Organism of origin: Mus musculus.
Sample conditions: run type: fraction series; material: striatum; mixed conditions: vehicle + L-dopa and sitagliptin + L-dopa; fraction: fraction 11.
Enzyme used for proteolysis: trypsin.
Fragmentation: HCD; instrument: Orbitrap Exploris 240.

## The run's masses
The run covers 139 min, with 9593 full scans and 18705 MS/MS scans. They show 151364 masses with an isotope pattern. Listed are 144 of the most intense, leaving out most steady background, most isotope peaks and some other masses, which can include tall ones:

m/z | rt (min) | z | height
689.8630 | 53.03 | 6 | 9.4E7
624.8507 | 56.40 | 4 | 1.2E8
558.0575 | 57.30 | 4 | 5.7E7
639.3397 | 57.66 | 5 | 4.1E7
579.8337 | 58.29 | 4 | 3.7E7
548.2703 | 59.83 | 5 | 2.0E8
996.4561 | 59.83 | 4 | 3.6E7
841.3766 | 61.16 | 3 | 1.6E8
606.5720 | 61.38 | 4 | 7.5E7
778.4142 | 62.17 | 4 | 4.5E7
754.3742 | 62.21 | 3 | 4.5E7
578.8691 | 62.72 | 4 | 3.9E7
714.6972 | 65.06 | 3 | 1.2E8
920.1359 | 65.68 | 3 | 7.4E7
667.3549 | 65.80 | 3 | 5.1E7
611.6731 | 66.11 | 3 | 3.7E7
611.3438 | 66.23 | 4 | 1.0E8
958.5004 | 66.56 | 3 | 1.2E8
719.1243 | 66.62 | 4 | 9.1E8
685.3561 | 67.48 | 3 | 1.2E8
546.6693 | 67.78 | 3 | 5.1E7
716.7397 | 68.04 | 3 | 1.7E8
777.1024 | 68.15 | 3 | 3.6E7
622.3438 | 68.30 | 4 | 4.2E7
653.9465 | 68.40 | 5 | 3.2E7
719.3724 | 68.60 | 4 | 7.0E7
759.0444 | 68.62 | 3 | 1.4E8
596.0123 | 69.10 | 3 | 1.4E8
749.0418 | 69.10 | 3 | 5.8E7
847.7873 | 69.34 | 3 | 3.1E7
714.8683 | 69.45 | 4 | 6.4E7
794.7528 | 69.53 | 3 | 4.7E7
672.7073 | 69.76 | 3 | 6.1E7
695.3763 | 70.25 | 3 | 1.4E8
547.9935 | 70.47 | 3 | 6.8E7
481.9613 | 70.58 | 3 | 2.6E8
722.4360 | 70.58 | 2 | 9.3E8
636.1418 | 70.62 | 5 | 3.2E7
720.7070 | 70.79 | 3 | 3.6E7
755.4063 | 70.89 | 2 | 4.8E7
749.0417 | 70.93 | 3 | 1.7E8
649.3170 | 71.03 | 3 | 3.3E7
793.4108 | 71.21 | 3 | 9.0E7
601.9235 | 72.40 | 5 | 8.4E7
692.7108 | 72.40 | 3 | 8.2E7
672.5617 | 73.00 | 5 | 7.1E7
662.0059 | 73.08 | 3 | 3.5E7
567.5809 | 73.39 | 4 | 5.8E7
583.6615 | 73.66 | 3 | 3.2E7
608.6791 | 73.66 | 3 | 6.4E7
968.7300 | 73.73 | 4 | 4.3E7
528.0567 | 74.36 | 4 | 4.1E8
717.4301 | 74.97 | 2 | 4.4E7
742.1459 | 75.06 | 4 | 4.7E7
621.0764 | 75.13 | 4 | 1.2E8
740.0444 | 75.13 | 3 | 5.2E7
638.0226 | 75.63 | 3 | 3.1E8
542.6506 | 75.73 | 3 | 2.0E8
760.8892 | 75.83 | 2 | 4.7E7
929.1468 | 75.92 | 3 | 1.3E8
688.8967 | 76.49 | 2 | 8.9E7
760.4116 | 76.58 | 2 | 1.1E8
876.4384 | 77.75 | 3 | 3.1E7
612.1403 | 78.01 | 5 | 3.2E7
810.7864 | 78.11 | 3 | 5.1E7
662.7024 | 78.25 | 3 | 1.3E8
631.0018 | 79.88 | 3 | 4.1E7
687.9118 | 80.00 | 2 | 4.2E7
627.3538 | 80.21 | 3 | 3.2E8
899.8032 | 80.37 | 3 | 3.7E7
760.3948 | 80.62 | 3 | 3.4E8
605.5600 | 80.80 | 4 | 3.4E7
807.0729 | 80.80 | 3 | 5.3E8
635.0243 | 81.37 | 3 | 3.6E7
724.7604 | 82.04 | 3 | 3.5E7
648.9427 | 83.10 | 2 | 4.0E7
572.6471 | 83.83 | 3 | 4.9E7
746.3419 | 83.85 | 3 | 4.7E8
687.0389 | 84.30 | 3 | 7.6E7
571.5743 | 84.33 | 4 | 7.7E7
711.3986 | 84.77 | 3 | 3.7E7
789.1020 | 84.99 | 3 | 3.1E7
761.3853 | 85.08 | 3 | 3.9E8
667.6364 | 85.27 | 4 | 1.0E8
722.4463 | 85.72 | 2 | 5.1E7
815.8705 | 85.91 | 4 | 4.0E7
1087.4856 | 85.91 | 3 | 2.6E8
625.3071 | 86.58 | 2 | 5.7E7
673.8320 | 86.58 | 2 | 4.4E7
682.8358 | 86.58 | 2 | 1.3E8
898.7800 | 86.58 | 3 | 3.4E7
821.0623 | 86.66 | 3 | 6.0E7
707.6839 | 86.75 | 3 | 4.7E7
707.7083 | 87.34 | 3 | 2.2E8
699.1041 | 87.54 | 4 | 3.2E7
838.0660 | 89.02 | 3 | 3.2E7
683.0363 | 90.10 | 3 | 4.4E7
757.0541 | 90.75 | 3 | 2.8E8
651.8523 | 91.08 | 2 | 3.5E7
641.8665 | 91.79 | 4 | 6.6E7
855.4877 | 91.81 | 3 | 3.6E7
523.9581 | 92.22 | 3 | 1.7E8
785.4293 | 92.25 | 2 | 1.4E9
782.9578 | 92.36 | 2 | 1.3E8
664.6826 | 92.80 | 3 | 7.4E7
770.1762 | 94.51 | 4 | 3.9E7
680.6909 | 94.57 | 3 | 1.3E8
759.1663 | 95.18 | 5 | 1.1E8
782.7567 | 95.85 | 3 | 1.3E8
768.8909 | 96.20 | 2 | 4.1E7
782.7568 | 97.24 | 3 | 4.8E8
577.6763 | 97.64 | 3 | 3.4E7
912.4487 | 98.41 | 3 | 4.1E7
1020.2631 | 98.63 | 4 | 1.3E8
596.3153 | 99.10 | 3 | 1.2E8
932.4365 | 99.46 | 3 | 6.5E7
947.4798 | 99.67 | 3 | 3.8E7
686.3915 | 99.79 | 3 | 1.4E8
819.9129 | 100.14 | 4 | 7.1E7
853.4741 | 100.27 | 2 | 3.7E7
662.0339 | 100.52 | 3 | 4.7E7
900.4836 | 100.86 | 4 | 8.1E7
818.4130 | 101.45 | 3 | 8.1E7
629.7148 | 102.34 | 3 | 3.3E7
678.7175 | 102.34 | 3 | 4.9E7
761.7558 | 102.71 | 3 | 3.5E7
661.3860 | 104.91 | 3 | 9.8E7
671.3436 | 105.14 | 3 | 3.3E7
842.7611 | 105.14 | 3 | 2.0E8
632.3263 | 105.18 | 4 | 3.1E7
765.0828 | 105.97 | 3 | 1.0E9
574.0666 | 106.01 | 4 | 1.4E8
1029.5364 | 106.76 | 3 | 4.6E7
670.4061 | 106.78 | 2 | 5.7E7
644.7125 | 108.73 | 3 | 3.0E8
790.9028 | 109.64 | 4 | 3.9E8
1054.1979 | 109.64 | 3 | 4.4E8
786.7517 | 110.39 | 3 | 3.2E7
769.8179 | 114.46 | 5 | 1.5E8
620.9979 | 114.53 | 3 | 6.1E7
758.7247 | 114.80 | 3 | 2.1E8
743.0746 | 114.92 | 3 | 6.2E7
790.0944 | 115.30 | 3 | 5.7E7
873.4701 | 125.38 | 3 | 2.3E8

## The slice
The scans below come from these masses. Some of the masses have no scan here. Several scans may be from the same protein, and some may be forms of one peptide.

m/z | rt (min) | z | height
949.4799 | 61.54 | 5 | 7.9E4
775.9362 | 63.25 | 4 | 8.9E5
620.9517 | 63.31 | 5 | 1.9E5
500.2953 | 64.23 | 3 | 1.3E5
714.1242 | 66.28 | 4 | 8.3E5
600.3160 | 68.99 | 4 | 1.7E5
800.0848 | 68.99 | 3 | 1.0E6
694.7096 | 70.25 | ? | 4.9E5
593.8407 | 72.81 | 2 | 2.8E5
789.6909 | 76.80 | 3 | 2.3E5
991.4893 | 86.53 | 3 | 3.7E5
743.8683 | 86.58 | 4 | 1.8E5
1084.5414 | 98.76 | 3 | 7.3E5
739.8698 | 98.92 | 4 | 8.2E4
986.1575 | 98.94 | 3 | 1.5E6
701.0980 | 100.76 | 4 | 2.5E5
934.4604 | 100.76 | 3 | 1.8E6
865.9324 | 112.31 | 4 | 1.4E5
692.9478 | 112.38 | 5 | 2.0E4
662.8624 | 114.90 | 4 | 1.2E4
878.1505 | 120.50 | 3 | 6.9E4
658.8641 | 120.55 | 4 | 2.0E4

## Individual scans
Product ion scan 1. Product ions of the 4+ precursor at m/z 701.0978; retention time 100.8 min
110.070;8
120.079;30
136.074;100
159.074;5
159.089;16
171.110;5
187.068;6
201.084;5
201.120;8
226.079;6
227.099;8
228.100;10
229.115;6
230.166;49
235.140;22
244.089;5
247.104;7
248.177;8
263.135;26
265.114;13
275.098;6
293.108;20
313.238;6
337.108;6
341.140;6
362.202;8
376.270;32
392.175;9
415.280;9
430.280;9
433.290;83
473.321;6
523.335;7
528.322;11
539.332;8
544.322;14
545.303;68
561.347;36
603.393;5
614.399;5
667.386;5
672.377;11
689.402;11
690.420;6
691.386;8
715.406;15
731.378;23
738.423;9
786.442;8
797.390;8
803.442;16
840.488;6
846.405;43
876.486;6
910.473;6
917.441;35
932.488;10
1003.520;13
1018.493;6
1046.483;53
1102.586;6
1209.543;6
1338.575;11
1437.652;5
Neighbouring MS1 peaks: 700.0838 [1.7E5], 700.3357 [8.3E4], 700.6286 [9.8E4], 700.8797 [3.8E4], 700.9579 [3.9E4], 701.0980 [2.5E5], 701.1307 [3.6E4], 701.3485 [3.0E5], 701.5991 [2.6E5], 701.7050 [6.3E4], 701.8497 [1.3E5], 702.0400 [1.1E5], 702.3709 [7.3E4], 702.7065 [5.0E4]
Fragment matches:
mz,ion
376.270,y1 +K[TMT6plex]
433.290,y2 +G
561.347,y3 +Q
689.402,y4 +Q
803.442,y5 +N
932.488,y6 +E
1003.520,y7 +A
1102.586,y8 +V
430.280,b2 +[TMT6plex]-SL
545.303,b3 +D
731.378,b4 +W
846.405,b5 +N[Deamidated]
917.441,b6 +A
1046.483,b7 +E
1209.543,b8 +Y
1338.575,b9 +E
1437.652,b10 +V
415.280,y2-H2O
544.322,y3-NH3
672.377,y4-NH3
1018.493,a7
159.074,internal N[Deamidated]A-CO
171.110,internal VA
187.068,internal N[Deamidated]A
201.084,internal AE
201.120,internal LD-CO
226.079,internal EN-H2O
229.115,internal LD
235.140,internal VY-CO
244.089,internal EN
263.135,internal VY
265.114,internal EY-CO
275.098,internal EY-H2O
293.108,internal EY
362.202,internal VYV
392.175,internal YEV
136.074,immonium Y
159.089,immonium W
230.166,intact tag
Plausible peptides:
1. [TMT6plex]-SLDWN[Deamidated]AEYEVYVVAENQQGK[TMT6plex]: firm, 99%
From: Neural cell adhesion molecule 1 (Ncam1, P13595)

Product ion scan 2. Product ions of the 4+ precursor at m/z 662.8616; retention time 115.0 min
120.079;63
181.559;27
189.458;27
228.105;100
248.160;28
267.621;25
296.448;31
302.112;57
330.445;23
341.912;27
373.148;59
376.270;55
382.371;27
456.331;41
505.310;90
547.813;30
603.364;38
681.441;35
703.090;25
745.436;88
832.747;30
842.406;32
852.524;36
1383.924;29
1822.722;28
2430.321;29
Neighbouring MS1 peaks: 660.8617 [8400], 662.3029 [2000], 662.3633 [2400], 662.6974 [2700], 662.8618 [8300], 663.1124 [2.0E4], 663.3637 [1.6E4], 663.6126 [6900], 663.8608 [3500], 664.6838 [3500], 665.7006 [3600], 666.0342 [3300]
Fragment matches:
mz,ion
376.270,y1 +K[TMT6plex]
505.310,y2 +E
456.331,b2 +[TMT6plex]-IL
603.364,b3 +M[Oxidation]
745.436,b5 +AA
681.441,b5-CH4SO
302.112,internal PGM[Oxidation]
373.148,internal APGM[Oxidation]
120.079,immonium F
Plausible peptides:
1. [TMT6plex]-ILM[Oxidation]AAPGM[Oxidation]AIPPFIMNTLEK[TMT6plex]: tentative, 50%
2. [TMT6plex]-ILM[Oxidation]AAPGMAIPPFIM[Oxidation]NTLEK[TMT6plex]: tentative, 40%
Positional isomers that this scan does not fully resolve.
From: Sideroflexin-1 (Sfxn1, Q99JR1)

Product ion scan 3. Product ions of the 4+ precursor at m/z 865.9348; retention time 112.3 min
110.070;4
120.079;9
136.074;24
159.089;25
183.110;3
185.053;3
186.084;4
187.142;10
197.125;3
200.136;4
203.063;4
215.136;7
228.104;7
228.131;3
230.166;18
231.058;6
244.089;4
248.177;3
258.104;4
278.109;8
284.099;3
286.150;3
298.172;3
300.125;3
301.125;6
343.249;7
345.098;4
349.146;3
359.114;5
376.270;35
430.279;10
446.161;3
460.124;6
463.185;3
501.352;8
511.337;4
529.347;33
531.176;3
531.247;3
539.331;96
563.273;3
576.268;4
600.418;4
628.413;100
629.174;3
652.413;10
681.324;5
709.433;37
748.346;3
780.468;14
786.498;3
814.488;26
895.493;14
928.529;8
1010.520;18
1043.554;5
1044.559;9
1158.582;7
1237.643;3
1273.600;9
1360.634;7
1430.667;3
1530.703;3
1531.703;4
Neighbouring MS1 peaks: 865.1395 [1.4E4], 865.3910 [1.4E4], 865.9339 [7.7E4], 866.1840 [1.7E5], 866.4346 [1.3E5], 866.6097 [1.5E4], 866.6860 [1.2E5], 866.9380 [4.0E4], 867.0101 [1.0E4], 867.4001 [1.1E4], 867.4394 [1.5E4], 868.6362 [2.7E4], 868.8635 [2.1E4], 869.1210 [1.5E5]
Fragment matches:
mz,ion
376.270,y1 +K[TMT6plex]
539.331,y2 +Y
652.413,y3 +I
709.433,y4 +G
780.468,y5 +A
895.493,y6 +D
1010.520,y7 +D
1237.643,y9 +NI
343.249,b1 +[TMT6plex]-I
430.279,b2 +S
529.347,b3 +V
628.413,b4 +V
814.488,b5 +W
928.529,b6 +N
1043.554,b7 +D
1158.582,b8 +D
1273.600,b9 +D
1360.634,b10 +S
511.337,b3-H2O
1530.703,b12-H2O
501.352,a3
600.418,a4
786.498,a5
185.053,internal DS-H2O
186.084,internal NA
187.142,internal TL-CO
197.125,internal TL-H2O
200.136,internal NI-CO
203.063,internal DS
215.136,internal TL
228.131,internal NI
231.058,internal DD
244.089,internal DAG
278.109,internal YN
286.150,internal VW
300.125,internal NAN
301.125,internal WN
345.098,internal NDD
349.146,internal YNA
359.114,internal DDAG
460.124,internal NDDD
463.185,internal YNAN
531.176,internal WNDD
136.074,immonium Y
159.089,immonium W
230.166,intact tag
1531.703,b12-H2O 13C
Plausible peptides:
1. [TMT6plex]-ISVVWNDDDSSTLTIYNANIDDAGIYK[TMT6plex]: firm, 99%
From: Neural cell adhesion molecule 1 (Ncam1, P13595)

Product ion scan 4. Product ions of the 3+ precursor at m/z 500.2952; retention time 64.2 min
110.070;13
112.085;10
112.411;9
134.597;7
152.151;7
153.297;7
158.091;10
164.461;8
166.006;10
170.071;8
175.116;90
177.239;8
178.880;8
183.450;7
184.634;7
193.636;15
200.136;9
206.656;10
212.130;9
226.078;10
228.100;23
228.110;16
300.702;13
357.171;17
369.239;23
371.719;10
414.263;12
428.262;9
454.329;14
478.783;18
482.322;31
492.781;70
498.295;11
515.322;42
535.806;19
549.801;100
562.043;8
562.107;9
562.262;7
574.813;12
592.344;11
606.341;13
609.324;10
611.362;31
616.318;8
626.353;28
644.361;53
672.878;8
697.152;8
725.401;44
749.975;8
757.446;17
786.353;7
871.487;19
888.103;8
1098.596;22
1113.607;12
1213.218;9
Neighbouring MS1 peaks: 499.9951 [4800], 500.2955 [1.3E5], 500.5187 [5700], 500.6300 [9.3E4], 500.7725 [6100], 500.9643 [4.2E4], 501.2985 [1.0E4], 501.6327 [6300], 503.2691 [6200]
Fragment matches:
mz,ion
175.116,y1 +R
515.322,y4 +NLL
644.361,y5 +E
757.446,y6 +L
871.487,y7 +N
1113.607,y9 +LE
193.636,b1^2 +[TMT6plex]-R
371.719,b4^2 +LEN
428.262,b5^2 +L
492.781,b6^2 +E
1098.596,b7 +N
549.801,b7^2
606.341,b8^2 +L
158.091,y1-NH3
498.295,y4-NH3
626.353,y5-H2O
482.322,b2-NH3
611.362,b3-NH3
725.401,b4-NH3
357.171,internal LEN
112.085,immonium R-NH3
Plausible peptides:
1. [TMT6plex]-RLENLENLLR: firm, 99%
From: Zinc finger protein 282 (Zfp282, Q8BTW4)

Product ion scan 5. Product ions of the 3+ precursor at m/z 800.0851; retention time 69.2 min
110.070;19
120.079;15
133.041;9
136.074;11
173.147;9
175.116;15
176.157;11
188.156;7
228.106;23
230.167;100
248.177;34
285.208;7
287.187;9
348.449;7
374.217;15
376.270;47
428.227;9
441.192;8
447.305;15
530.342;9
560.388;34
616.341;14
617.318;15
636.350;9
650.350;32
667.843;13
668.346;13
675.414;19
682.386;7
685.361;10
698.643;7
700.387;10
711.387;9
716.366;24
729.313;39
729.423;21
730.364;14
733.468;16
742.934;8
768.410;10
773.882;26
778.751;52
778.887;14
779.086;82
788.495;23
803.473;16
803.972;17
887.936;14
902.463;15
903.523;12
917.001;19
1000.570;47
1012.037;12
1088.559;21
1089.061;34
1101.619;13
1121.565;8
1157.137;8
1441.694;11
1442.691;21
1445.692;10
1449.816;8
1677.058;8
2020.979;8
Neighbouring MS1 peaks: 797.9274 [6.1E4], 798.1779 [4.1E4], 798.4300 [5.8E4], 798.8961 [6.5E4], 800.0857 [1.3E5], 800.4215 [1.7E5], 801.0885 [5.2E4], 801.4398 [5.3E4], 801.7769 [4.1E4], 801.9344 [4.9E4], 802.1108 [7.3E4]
Fragment matches:
mz,ion
376.270,y1 +K[TMT6plex]
447.305,y2 +A
560.388,y3 +L
675.414,y4 +D
788.495,y5 +I
903.523,y6 +D
1000.570,y7 +P
1101.619,y8 +T
803.473,y10^2 +FK[TMT6plex]
636.350,y13^3 +EGN[Deamidated]
428.227,b2-CH4SO
729.313,b5-CH4SO
778.751,prec-CH4SO^3
441.192,internal PDID
120.079,immonium F
230.167,intact tag
779.086,prec-CH4SO^3 13C
803.972,y10^2 13C
Plausible peptides:
1. [TMT6plex]-M[Oxidation]DEGN[Deamidated]FK[TMT6plex]TPDIDLAK[TMT6plex]: good, 85%
From: Neural cell adhesion molecule 1 (Ncam1, P13595)

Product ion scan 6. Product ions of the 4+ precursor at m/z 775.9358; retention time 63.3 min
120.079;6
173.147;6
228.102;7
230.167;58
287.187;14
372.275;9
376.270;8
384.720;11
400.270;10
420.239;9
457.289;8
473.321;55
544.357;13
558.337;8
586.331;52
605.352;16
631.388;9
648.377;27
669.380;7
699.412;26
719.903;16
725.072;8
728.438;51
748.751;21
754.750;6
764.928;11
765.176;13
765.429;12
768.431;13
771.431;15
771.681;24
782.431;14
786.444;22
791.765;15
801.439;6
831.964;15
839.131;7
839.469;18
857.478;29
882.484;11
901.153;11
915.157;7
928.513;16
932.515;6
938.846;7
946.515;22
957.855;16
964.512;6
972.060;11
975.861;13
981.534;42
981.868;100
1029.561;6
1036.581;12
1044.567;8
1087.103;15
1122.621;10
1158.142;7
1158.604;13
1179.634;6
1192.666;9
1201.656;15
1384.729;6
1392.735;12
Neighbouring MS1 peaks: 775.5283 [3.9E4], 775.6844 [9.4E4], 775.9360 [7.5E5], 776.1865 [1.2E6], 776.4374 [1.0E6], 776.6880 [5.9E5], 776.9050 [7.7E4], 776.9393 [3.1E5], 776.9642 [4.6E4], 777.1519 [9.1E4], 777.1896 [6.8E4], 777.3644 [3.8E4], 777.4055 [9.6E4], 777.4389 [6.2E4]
Fragment matches:
mz,ion
376.270,y1 +K[TMT6plex]
473.321,y2 +P
544.357,y3 +A
631.388,y4 +S
728.438,y5 +P
605.352,y9^2
669.380,y10^2 +Q
719.903,y11^2 +T
972.060,y13^2 +FK[TMT6plex]
648.377,y13^3
1036.581,y14^2 +E
1087.103,y15^2 +T
725.072,y15^3
1158.142,y17^2 +AA
1201.656,y18^2 +S
801.439,y18^3
839.131,y19^3 +I
901.153,y21^3 +GE
938.846,y22^3 +L
287.187,b1 +[TMT6plex]-G
400.270,b2 +L
457.289,b3 +G
586.331,b4 +E
699.412,b5 +I
786.444,b6 +S
857.478,b7 +A
928.513,b8 +A
1029.561,b9 +T
1158.604,b10 +E
831.964,b12^2 +FK[TMT6plex]
882.484,b13^2 +T
946.515,b14^2 +Q
1044.567,b16^2 +PV
1122.621,b17^2 +R
748.751,b17^3
791.765,b18^3 +E
420.239,y6-H2O^2
1192.666,y9-NH3
768.431,b6-H2O
839.469,b7-H2O
372.275,a2
558.337,a4
771.431,prec-H2O^4
771.681,prec-NH3^4
120.079,immonium F
230.167,intact tag
Plausible peptides:
1. [TMT6plex]-GLGEISAATEFK[TMT6plex]TQPVREPSAPK[TMT6plex]: firm, 99%
From: Neural cell adhesion molecule 1 (Ncam1, P13595)

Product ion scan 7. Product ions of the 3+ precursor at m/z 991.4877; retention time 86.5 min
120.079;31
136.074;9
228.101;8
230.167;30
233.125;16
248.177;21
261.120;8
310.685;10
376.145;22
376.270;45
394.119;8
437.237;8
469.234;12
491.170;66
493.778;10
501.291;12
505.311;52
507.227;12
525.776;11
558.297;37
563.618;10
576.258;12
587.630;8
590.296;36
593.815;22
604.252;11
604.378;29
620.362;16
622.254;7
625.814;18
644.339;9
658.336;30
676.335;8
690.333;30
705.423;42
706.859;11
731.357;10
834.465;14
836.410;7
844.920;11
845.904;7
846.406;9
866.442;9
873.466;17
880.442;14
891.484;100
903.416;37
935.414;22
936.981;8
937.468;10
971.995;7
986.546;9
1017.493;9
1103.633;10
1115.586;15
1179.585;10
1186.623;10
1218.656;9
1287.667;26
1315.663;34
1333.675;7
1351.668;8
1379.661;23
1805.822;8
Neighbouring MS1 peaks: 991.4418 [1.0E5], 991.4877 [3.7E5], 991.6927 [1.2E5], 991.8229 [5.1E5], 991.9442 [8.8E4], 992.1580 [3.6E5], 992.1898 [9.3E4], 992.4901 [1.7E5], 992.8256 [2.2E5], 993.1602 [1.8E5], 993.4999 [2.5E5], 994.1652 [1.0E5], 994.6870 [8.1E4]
Fragment matches:
mz,ion
376.270,y1 +K[TMT6plex]
505.311,y2 +E
604.378,y3 +V
705.423,y4 +T
834.465,y5 +E
891.484,y6 +G
1103.633,y8 +IV
1218.656,y9 +D
1333.675,y10 +D
501.291,b2 +[TMT6plex]-RD
937.468,b6
469.234,b6^2
525.776,b7^2 +L
1179.585,b8 +E
590.296,b8^2
625.814,b9^2 +A
1379.661,b10 +E
690.333,b10^2
935.414,b14^2
873.466,y6-H2O
437.237,y6-H2O^2
1315.663,y10-H2O
658.336,y10-H2O^2
986.546,b7-CH4SO
1115.586,b8-CH4SO
1186.623,b9-CH4SO
1805.822,b14-CH4SO
620.362,a3
1351.668,a10
233.125,internal PY-CO
261.120,internal PY
376.145,internal PYD
394.119,internal YDD
491.170,internal PYDD
604.252,internal PYDDI
120.079,immonium F
136.074,immonium Y
230.167,intact tag
Plausible peptides:
1. [TMT6plex]-RDFM[Oxidation]AALEAEPYDDIVGETVEK[TMT6plex]: firm, 99%
From: Microtubule-associated protein 4 (Map4, P27546)

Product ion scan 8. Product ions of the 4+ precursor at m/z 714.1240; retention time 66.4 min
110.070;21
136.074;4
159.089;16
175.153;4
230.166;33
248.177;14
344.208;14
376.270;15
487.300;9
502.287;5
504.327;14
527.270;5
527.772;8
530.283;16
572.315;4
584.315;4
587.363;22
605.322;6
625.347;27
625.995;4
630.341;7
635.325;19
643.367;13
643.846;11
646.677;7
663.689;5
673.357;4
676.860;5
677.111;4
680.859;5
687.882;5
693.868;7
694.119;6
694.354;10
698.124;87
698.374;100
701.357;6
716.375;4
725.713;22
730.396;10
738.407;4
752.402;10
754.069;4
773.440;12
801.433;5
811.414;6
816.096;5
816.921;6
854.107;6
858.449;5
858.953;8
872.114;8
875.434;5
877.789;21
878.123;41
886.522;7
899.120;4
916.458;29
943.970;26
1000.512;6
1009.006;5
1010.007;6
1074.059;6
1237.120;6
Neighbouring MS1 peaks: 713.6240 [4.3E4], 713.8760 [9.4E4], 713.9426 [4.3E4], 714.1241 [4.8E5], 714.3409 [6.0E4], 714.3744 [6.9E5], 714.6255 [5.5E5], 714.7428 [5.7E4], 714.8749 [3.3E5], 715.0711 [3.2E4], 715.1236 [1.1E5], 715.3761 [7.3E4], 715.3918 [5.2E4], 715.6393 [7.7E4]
Fragment matches:
mz,ion
376.270,y1 +K[TMT6plex]
504.327,y2 +Q
646.677,y11^3
344.208,b1 +[TMT6plex]-N
530.283,b2 +W
643.367,b3 +L
730.396,b4 +S
801.433,b5 +A
916.458,b6 +D
687.882,b8^2 +TK[TMT6plex]
752.402,b9^2 +E
816.921,b10^2 +E
635.325,b12^3 +RD
487.300,y2-NH3
587.363,y3-CH4SO
886.522,y5-CH4SO
943.970,b12-NH3^2
1000.512,b13-NH3^2
502.287,a2
773.440,a5
698.124,prec-CH4SO^4
159.089,immonium W
230.166,intact tag
698.374,prec-CH4SO^4 13C
Plausible peptides:
1. [TMT6plex]-NWLSADTK[TMT6plex]EERDLWM[Oxidation]QK[TMT6plex]: firm, 99%
From: Anillin (Anln, Q8K298)

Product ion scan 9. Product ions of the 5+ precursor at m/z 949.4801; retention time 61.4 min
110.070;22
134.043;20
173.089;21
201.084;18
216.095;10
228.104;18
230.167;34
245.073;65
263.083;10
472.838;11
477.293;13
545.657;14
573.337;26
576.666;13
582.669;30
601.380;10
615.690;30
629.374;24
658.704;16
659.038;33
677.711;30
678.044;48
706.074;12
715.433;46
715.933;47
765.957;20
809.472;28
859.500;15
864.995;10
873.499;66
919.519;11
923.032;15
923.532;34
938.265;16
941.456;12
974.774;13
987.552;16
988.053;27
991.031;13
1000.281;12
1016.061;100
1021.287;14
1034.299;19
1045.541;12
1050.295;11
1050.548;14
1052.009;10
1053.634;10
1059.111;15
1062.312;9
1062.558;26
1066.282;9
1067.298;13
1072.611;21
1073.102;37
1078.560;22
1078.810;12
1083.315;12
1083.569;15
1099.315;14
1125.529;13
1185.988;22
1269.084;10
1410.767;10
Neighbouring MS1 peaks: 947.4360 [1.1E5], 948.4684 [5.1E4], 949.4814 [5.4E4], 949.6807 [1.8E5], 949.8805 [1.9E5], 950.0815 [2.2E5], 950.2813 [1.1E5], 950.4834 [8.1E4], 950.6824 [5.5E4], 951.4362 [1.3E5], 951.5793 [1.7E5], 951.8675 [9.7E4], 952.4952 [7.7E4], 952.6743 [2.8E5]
Fragment matches:
mz,ion
134.043,y1 +D
263.083,y2 +E
472.838,b2^2 +[TMT6plex]-K[TMT6plex]K[TMT6plex]
601.380,b4^2 +PC[Carbamidomethyl]
715.433,b6^2 +LD
477.293,b6^3
765.957,b7^2 +T
809.472,b8^2 +S
873.499,b9^2 +Q
582.669,b9^3
923.032,b10^2 +V
615.690,b10^3
987.552,b11^2 +E
658.704,b11^3
1016.061,b12^2 +G
677.711,b12^3
1072.611,b13^2 +I
1066.282,b21^3
245.073,y2-H2O
173.089,internal TA
201.084,internal AE
216.095,internal SQ
629.374,internal PSSK[TMT6plex]
110.070,immonium H
230.167,intact tag
659.038,b11^3 13C
678.044,b12^3 13C
715.933,b6^2 13C
988.053,b11^2 13C
Plausible peptides:
1. [TMT6plex]-K[TMT6plex]K[TMT6plex]PC[Carbamidomethyl]LDTSQVEGIPSSK[TMT6plex]PTLLANGDHGM[Oxidation]EGNNTAED: good, 90%
From: a variant or close relative of Microtubule-associated protein 4 (Map4, P27546)

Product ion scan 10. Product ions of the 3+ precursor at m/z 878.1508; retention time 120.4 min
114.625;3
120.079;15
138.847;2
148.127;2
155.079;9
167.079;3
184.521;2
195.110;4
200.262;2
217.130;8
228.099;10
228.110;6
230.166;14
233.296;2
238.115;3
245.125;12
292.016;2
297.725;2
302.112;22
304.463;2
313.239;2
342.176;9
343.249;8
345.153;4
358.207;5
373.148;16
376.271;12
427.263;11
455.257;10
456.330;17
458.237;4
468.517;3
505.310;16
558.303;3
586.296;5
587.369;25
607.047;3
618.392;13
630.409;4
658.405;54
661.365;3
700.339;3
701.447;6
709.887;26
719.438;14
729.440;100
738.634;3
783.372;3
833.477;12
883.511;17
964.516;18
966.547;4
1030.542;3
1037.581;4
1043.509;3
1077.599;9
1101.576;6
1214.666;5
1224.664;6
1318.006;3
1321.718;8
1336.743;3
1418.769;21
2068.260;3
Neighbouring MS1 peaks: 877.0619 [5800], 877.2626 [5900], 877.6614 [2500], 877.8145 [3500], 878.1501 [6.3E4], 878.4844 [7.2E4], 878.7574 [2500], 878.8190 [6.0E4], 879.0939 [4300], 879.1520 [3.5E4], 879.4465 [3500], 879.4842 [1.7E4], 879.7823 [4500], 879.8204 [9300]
Fragment matches:
mz,ion
376.271,y1 +K[TMT6plex]
505.310,y2 +E
618.392,y3 +L
719.438,y4 +T
833.477,y5 +N
964.516,y6 +M
1077.599,y7 +I
1224.664,y8 +F
1321.718,y9 +P
661.365,y9^2
1418.769,y10 +P
709.887,y10^2
343.249,b1 +[TMT6plex]-I
456.330,b2 +L
587.369,b3 +M
658.405,b4 +A
729.440,b5 +A
883.511,b7 +PG
1030.542,b8 +M[Oxidation]
1101.576,b9 +A
1214.666,b10 +I
966.547,b8-CH4SO
1037.581,b9-CH4SO
630.409,a4
701.447,a5
155.079,internal PG
195.110,internal PP
245.125,internal LM
302.112,internal PGM[Oxidation]
342.176,internal PPF
358.207,internal PFI
373.148,internal APGM[Oxidation]
455.257,internal IPPF
586.296,internal PPFIM
700.339,internal PPFIMN
120.079,immonium F
230.166,intact tag
Plausible peptides:
1. [TMT6plex]-ILMAAPGM[Oxidation]AIPPFIMNTLEK[TMT6plex]: firm, 99%
From: Sideroflexin-1 (Sfxn1, Q99JR1)

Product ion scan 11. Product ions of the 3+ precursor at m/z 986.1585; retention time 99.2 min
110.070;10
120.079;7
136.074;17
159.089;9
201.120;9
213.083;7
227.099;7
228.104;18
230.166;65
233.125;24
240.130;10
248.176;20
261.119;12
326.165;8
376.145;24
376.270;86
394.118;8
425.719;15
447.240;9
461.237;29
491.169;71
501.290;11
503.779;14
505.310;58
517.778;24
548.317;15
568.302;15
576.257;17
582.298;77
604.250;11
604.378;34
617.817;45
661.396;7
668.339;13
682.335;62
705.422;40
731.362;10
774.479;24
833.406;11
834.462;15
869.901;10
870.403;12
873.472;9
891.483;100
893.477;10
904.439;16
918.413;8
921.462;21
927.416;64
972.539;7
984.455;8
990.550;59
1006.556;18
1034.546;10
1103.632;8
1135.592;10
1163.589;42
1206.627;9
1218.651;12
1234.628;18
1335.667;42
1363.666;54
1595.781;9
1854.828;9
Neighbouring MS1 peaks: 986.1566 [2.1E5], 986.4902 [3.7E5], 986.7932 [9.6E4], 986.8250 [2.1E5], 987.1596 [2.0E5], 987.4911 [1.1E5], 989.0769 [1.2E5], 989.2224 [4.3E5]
Against scan 7, the neutral mass is about 15.99 Da lighter. Shared peaks include that scan's y1, y2, y3, y4, y5, y6, y8 and y9. Moved by the same mass, divided by the ion's charge: scan 7's b6 to 921.462, b6^2 to 461.237, b7^2 to 517.778, b8 to 1163.589, b8^2 to 582.298.
Fragment matches:
mz,ion
376.270,y1 +K[TMT6plex]
505.310,y2 +E
604.378,y3 +V
705.422,y4 +T
834.462,y5 +E
891.483,y6 +G
990.550,y7 +V
1103.632,y8 +I
1218.651,y9 +D
501.290,b2 +[TMT6plex]-RD
425.719,b5^2 +FMA
921.462,b6 +A
461.237,b6^2
1034.546,b7 +L
517.778,b7^2
1163.589,b8 +E
582.298,b8^2
1234.628,b9 +A
617.817,b9^2
1363.666,b10 +E
682.335,b10^2
869.901,b13^2 +PYD
927.416,b14^2 +D
873.472,y6-H2O
972.539,y7-H2O
833.406,b5-NH3
904.439,b6-NH3
918.413,b14-H2O^2
893.477,a6
1006.556,a7
1135.592,a8
1206.627,a9
1335.667,a10
201.120,internal TV
227.099,internal EP
233.125,internal PY-CO
261.119,internal PY
376.145,internal PYD
394.118,internal YDD
491.169,internal PYDD
604.250,internal PYDDI
120.079,immonium F
136.074,immonium Y
230.166,intact tag
870.403,b13^2 13C
Plausible peptides:
1. [TMT6plex]-RDFMAALEAEPYDDIVGETVEK[TMT6plex]: firm, 99%
From: Microtubule-associated protein 4 (Map4, P27546)

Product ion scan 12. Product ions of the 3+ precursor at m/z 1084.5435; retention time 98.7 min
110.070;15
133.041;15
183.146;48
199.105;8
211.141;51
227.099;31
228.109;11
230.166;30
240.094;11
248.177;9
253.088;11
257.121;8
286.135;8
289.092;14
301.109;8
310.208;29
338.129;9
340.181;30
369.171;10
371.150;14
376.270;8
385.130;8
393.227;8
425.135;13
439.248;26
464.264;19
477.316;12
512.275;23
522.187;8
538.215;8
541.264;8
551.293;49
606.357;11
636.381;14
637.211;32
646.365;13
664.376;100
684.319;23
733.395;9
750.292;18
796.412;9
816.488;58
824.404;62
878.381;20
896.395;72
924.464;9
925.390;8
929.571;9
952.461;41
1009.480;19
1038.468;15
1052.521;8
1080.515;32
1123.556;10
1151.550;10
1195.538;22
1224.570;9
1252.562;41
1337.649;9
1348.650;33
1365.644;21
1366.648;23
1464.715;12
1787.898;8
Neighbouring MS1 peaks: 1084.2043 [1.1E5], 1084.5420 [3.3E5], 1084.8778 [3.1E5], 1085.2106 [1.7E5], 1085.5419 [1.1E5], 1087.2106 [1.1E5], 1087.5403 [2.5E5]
Fragment matches:
mz,ion
376.270,y1 +K[TMT6plex]
477.316,y2 +T
606.357,y3 +E
816.488,y5 +PL
929.571,y6 +L
301.109,b3 +NAD
925.390,b9
1038.468,b10 +L
1151.550,b11 +I
1365.644,b13 +VD
1123.556,a11
1337.649,a13
110.070,immonium H
230.166,intact tag
1366.648,b13 13C
Plausible peptides:
1. NADLHSGTELIVDNSMAPASDLALPLETK[TMT6plex]: good, 90%
From: Microtubule-associated protein 4 (Map4, P27546)

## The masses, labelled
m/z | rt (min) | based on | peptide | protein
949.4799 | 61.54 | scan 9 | [TMT6plex]-K[TMT6plex]K[TMT6plex]PC[Carbamidomethyl]LDTSQVEGIPSSK[TMT6plex]PTLLANGDHGM[Oxidation]EGNNTAED | a variant or close relative of Map4
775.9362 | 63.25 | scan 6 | [TMT6plex]-GLGEISAATEFK[TMT6plex]TQPVREPSAPK[TMT6plex] | Ncam1
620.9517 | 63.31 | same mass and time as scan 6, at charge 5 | [TMT6plex]-GLGEISAATEFK[TMT6plex]TQPVREPSAPK[TMT6plex] | Ncam1
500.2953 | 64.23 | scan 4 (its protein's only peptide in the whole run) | [TMT6plex]-RLENLENLLR | Zfp282 (rests on one peptide)
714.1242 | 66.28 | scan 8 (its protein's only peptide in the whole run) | [TMT6plex]-NWLSADTK[TMT6plex]EERDLWM[Oxidation]QK[TMT6plex] | Anln (rests on one peptide)
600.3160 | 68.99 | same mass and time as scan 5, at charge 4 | [TMT6plex]-M[Oxidation]DEGN[Deamidated]FK[TMT6plex]TPDIDLAK[TMT6plex] | Ncam1
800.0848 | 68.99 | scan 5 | [TMT6plex]-M[Oxidation]DEGN[Deamidated]FK[TMT6plex]TPDIDLAK[TMT6plex] | Ncam1
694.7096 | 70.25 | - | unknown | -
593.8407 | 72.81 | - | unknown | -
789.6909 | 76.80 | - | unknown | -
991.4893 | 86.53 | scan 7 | [TMT6plex]-RDFM[Oxidation]AALEAEPYDDIVGETVEK[TMT6plex] | Map4
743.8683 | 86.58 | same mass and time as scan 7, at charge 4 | [TMT6plex]-RDFM[Oxidation]AALEAEPYDDIVGETVEK[TMT6plex] | Map4
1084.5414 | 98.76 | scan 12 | NADLHSGTELIVDNSMAPASDLALPLETK[TMT6plex] | Map4
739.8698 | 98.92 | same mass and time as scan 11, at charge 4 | [TMT6plex]-RDFMAALEAEPYDDIVGETVEK[TMT6plex] | Map4
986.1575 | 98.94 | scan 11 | [TMT6plex]-RDFMAALEAEPYDDIVGETVEK[TMT6plex] | Map4
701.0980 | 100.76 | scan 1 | [TMT6plex]-SLDWN[Deamidated]AEYEVYVVAENQQGK[TMT6plex] | Ncam1
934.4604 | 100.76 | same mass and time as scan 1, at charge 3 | [TMT6plex]-SLDWN[Deamidated]AEYEVYVVAENQQGK[TMT6plex] | Ncam1
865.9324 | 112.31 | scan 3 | [TMT6plex]-ISVVWNDDDSSTLTIYNANIDDAGIYK[TMT6plex] | Ncam1
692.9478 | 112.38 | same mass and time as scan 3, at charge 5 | [TMT6plex]-ISVVWNDDDSSTLTIYNANIDDAGIYK[TMT6plex] | Ncam1
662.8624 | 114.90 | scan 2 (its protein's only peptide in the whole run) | [TMT6plex]-ILM[Oxidation]AAPGM[Oxidation]AIPPFIMNTLEK[TMT6plex] (site uncertain) | Sfxn1 (rests on one peptide)
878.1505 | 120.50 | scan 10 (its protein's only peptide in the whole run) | [TMT6plex]-ILMAAPGM[Oxidation]AIPPFIMNTLEK[TMT6plex] | Sfxn1 (rests on one peptide)
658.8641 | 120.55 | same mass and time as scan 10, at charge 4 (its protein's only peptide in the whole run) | [TMT6plex]-ILMAAPGM[Oxidation]AIPPFIMNTLEK[TMT6plex] | Sfxn1 (rests on one peptide)

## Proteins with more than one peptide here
- Scans 1, 3, 5 and 6: 4 peptides of Neural cell adhesion molecule 1 (Ncam1, P13595). These scans cover residues 69-95, 584-606, 663-682 and 1023-1037 of its 1115 residues.
- Scans 7, 9, 11 and 12: 3 peptides of Microtubule-associated protein 4 (Map4, P27546) or of its close relatives.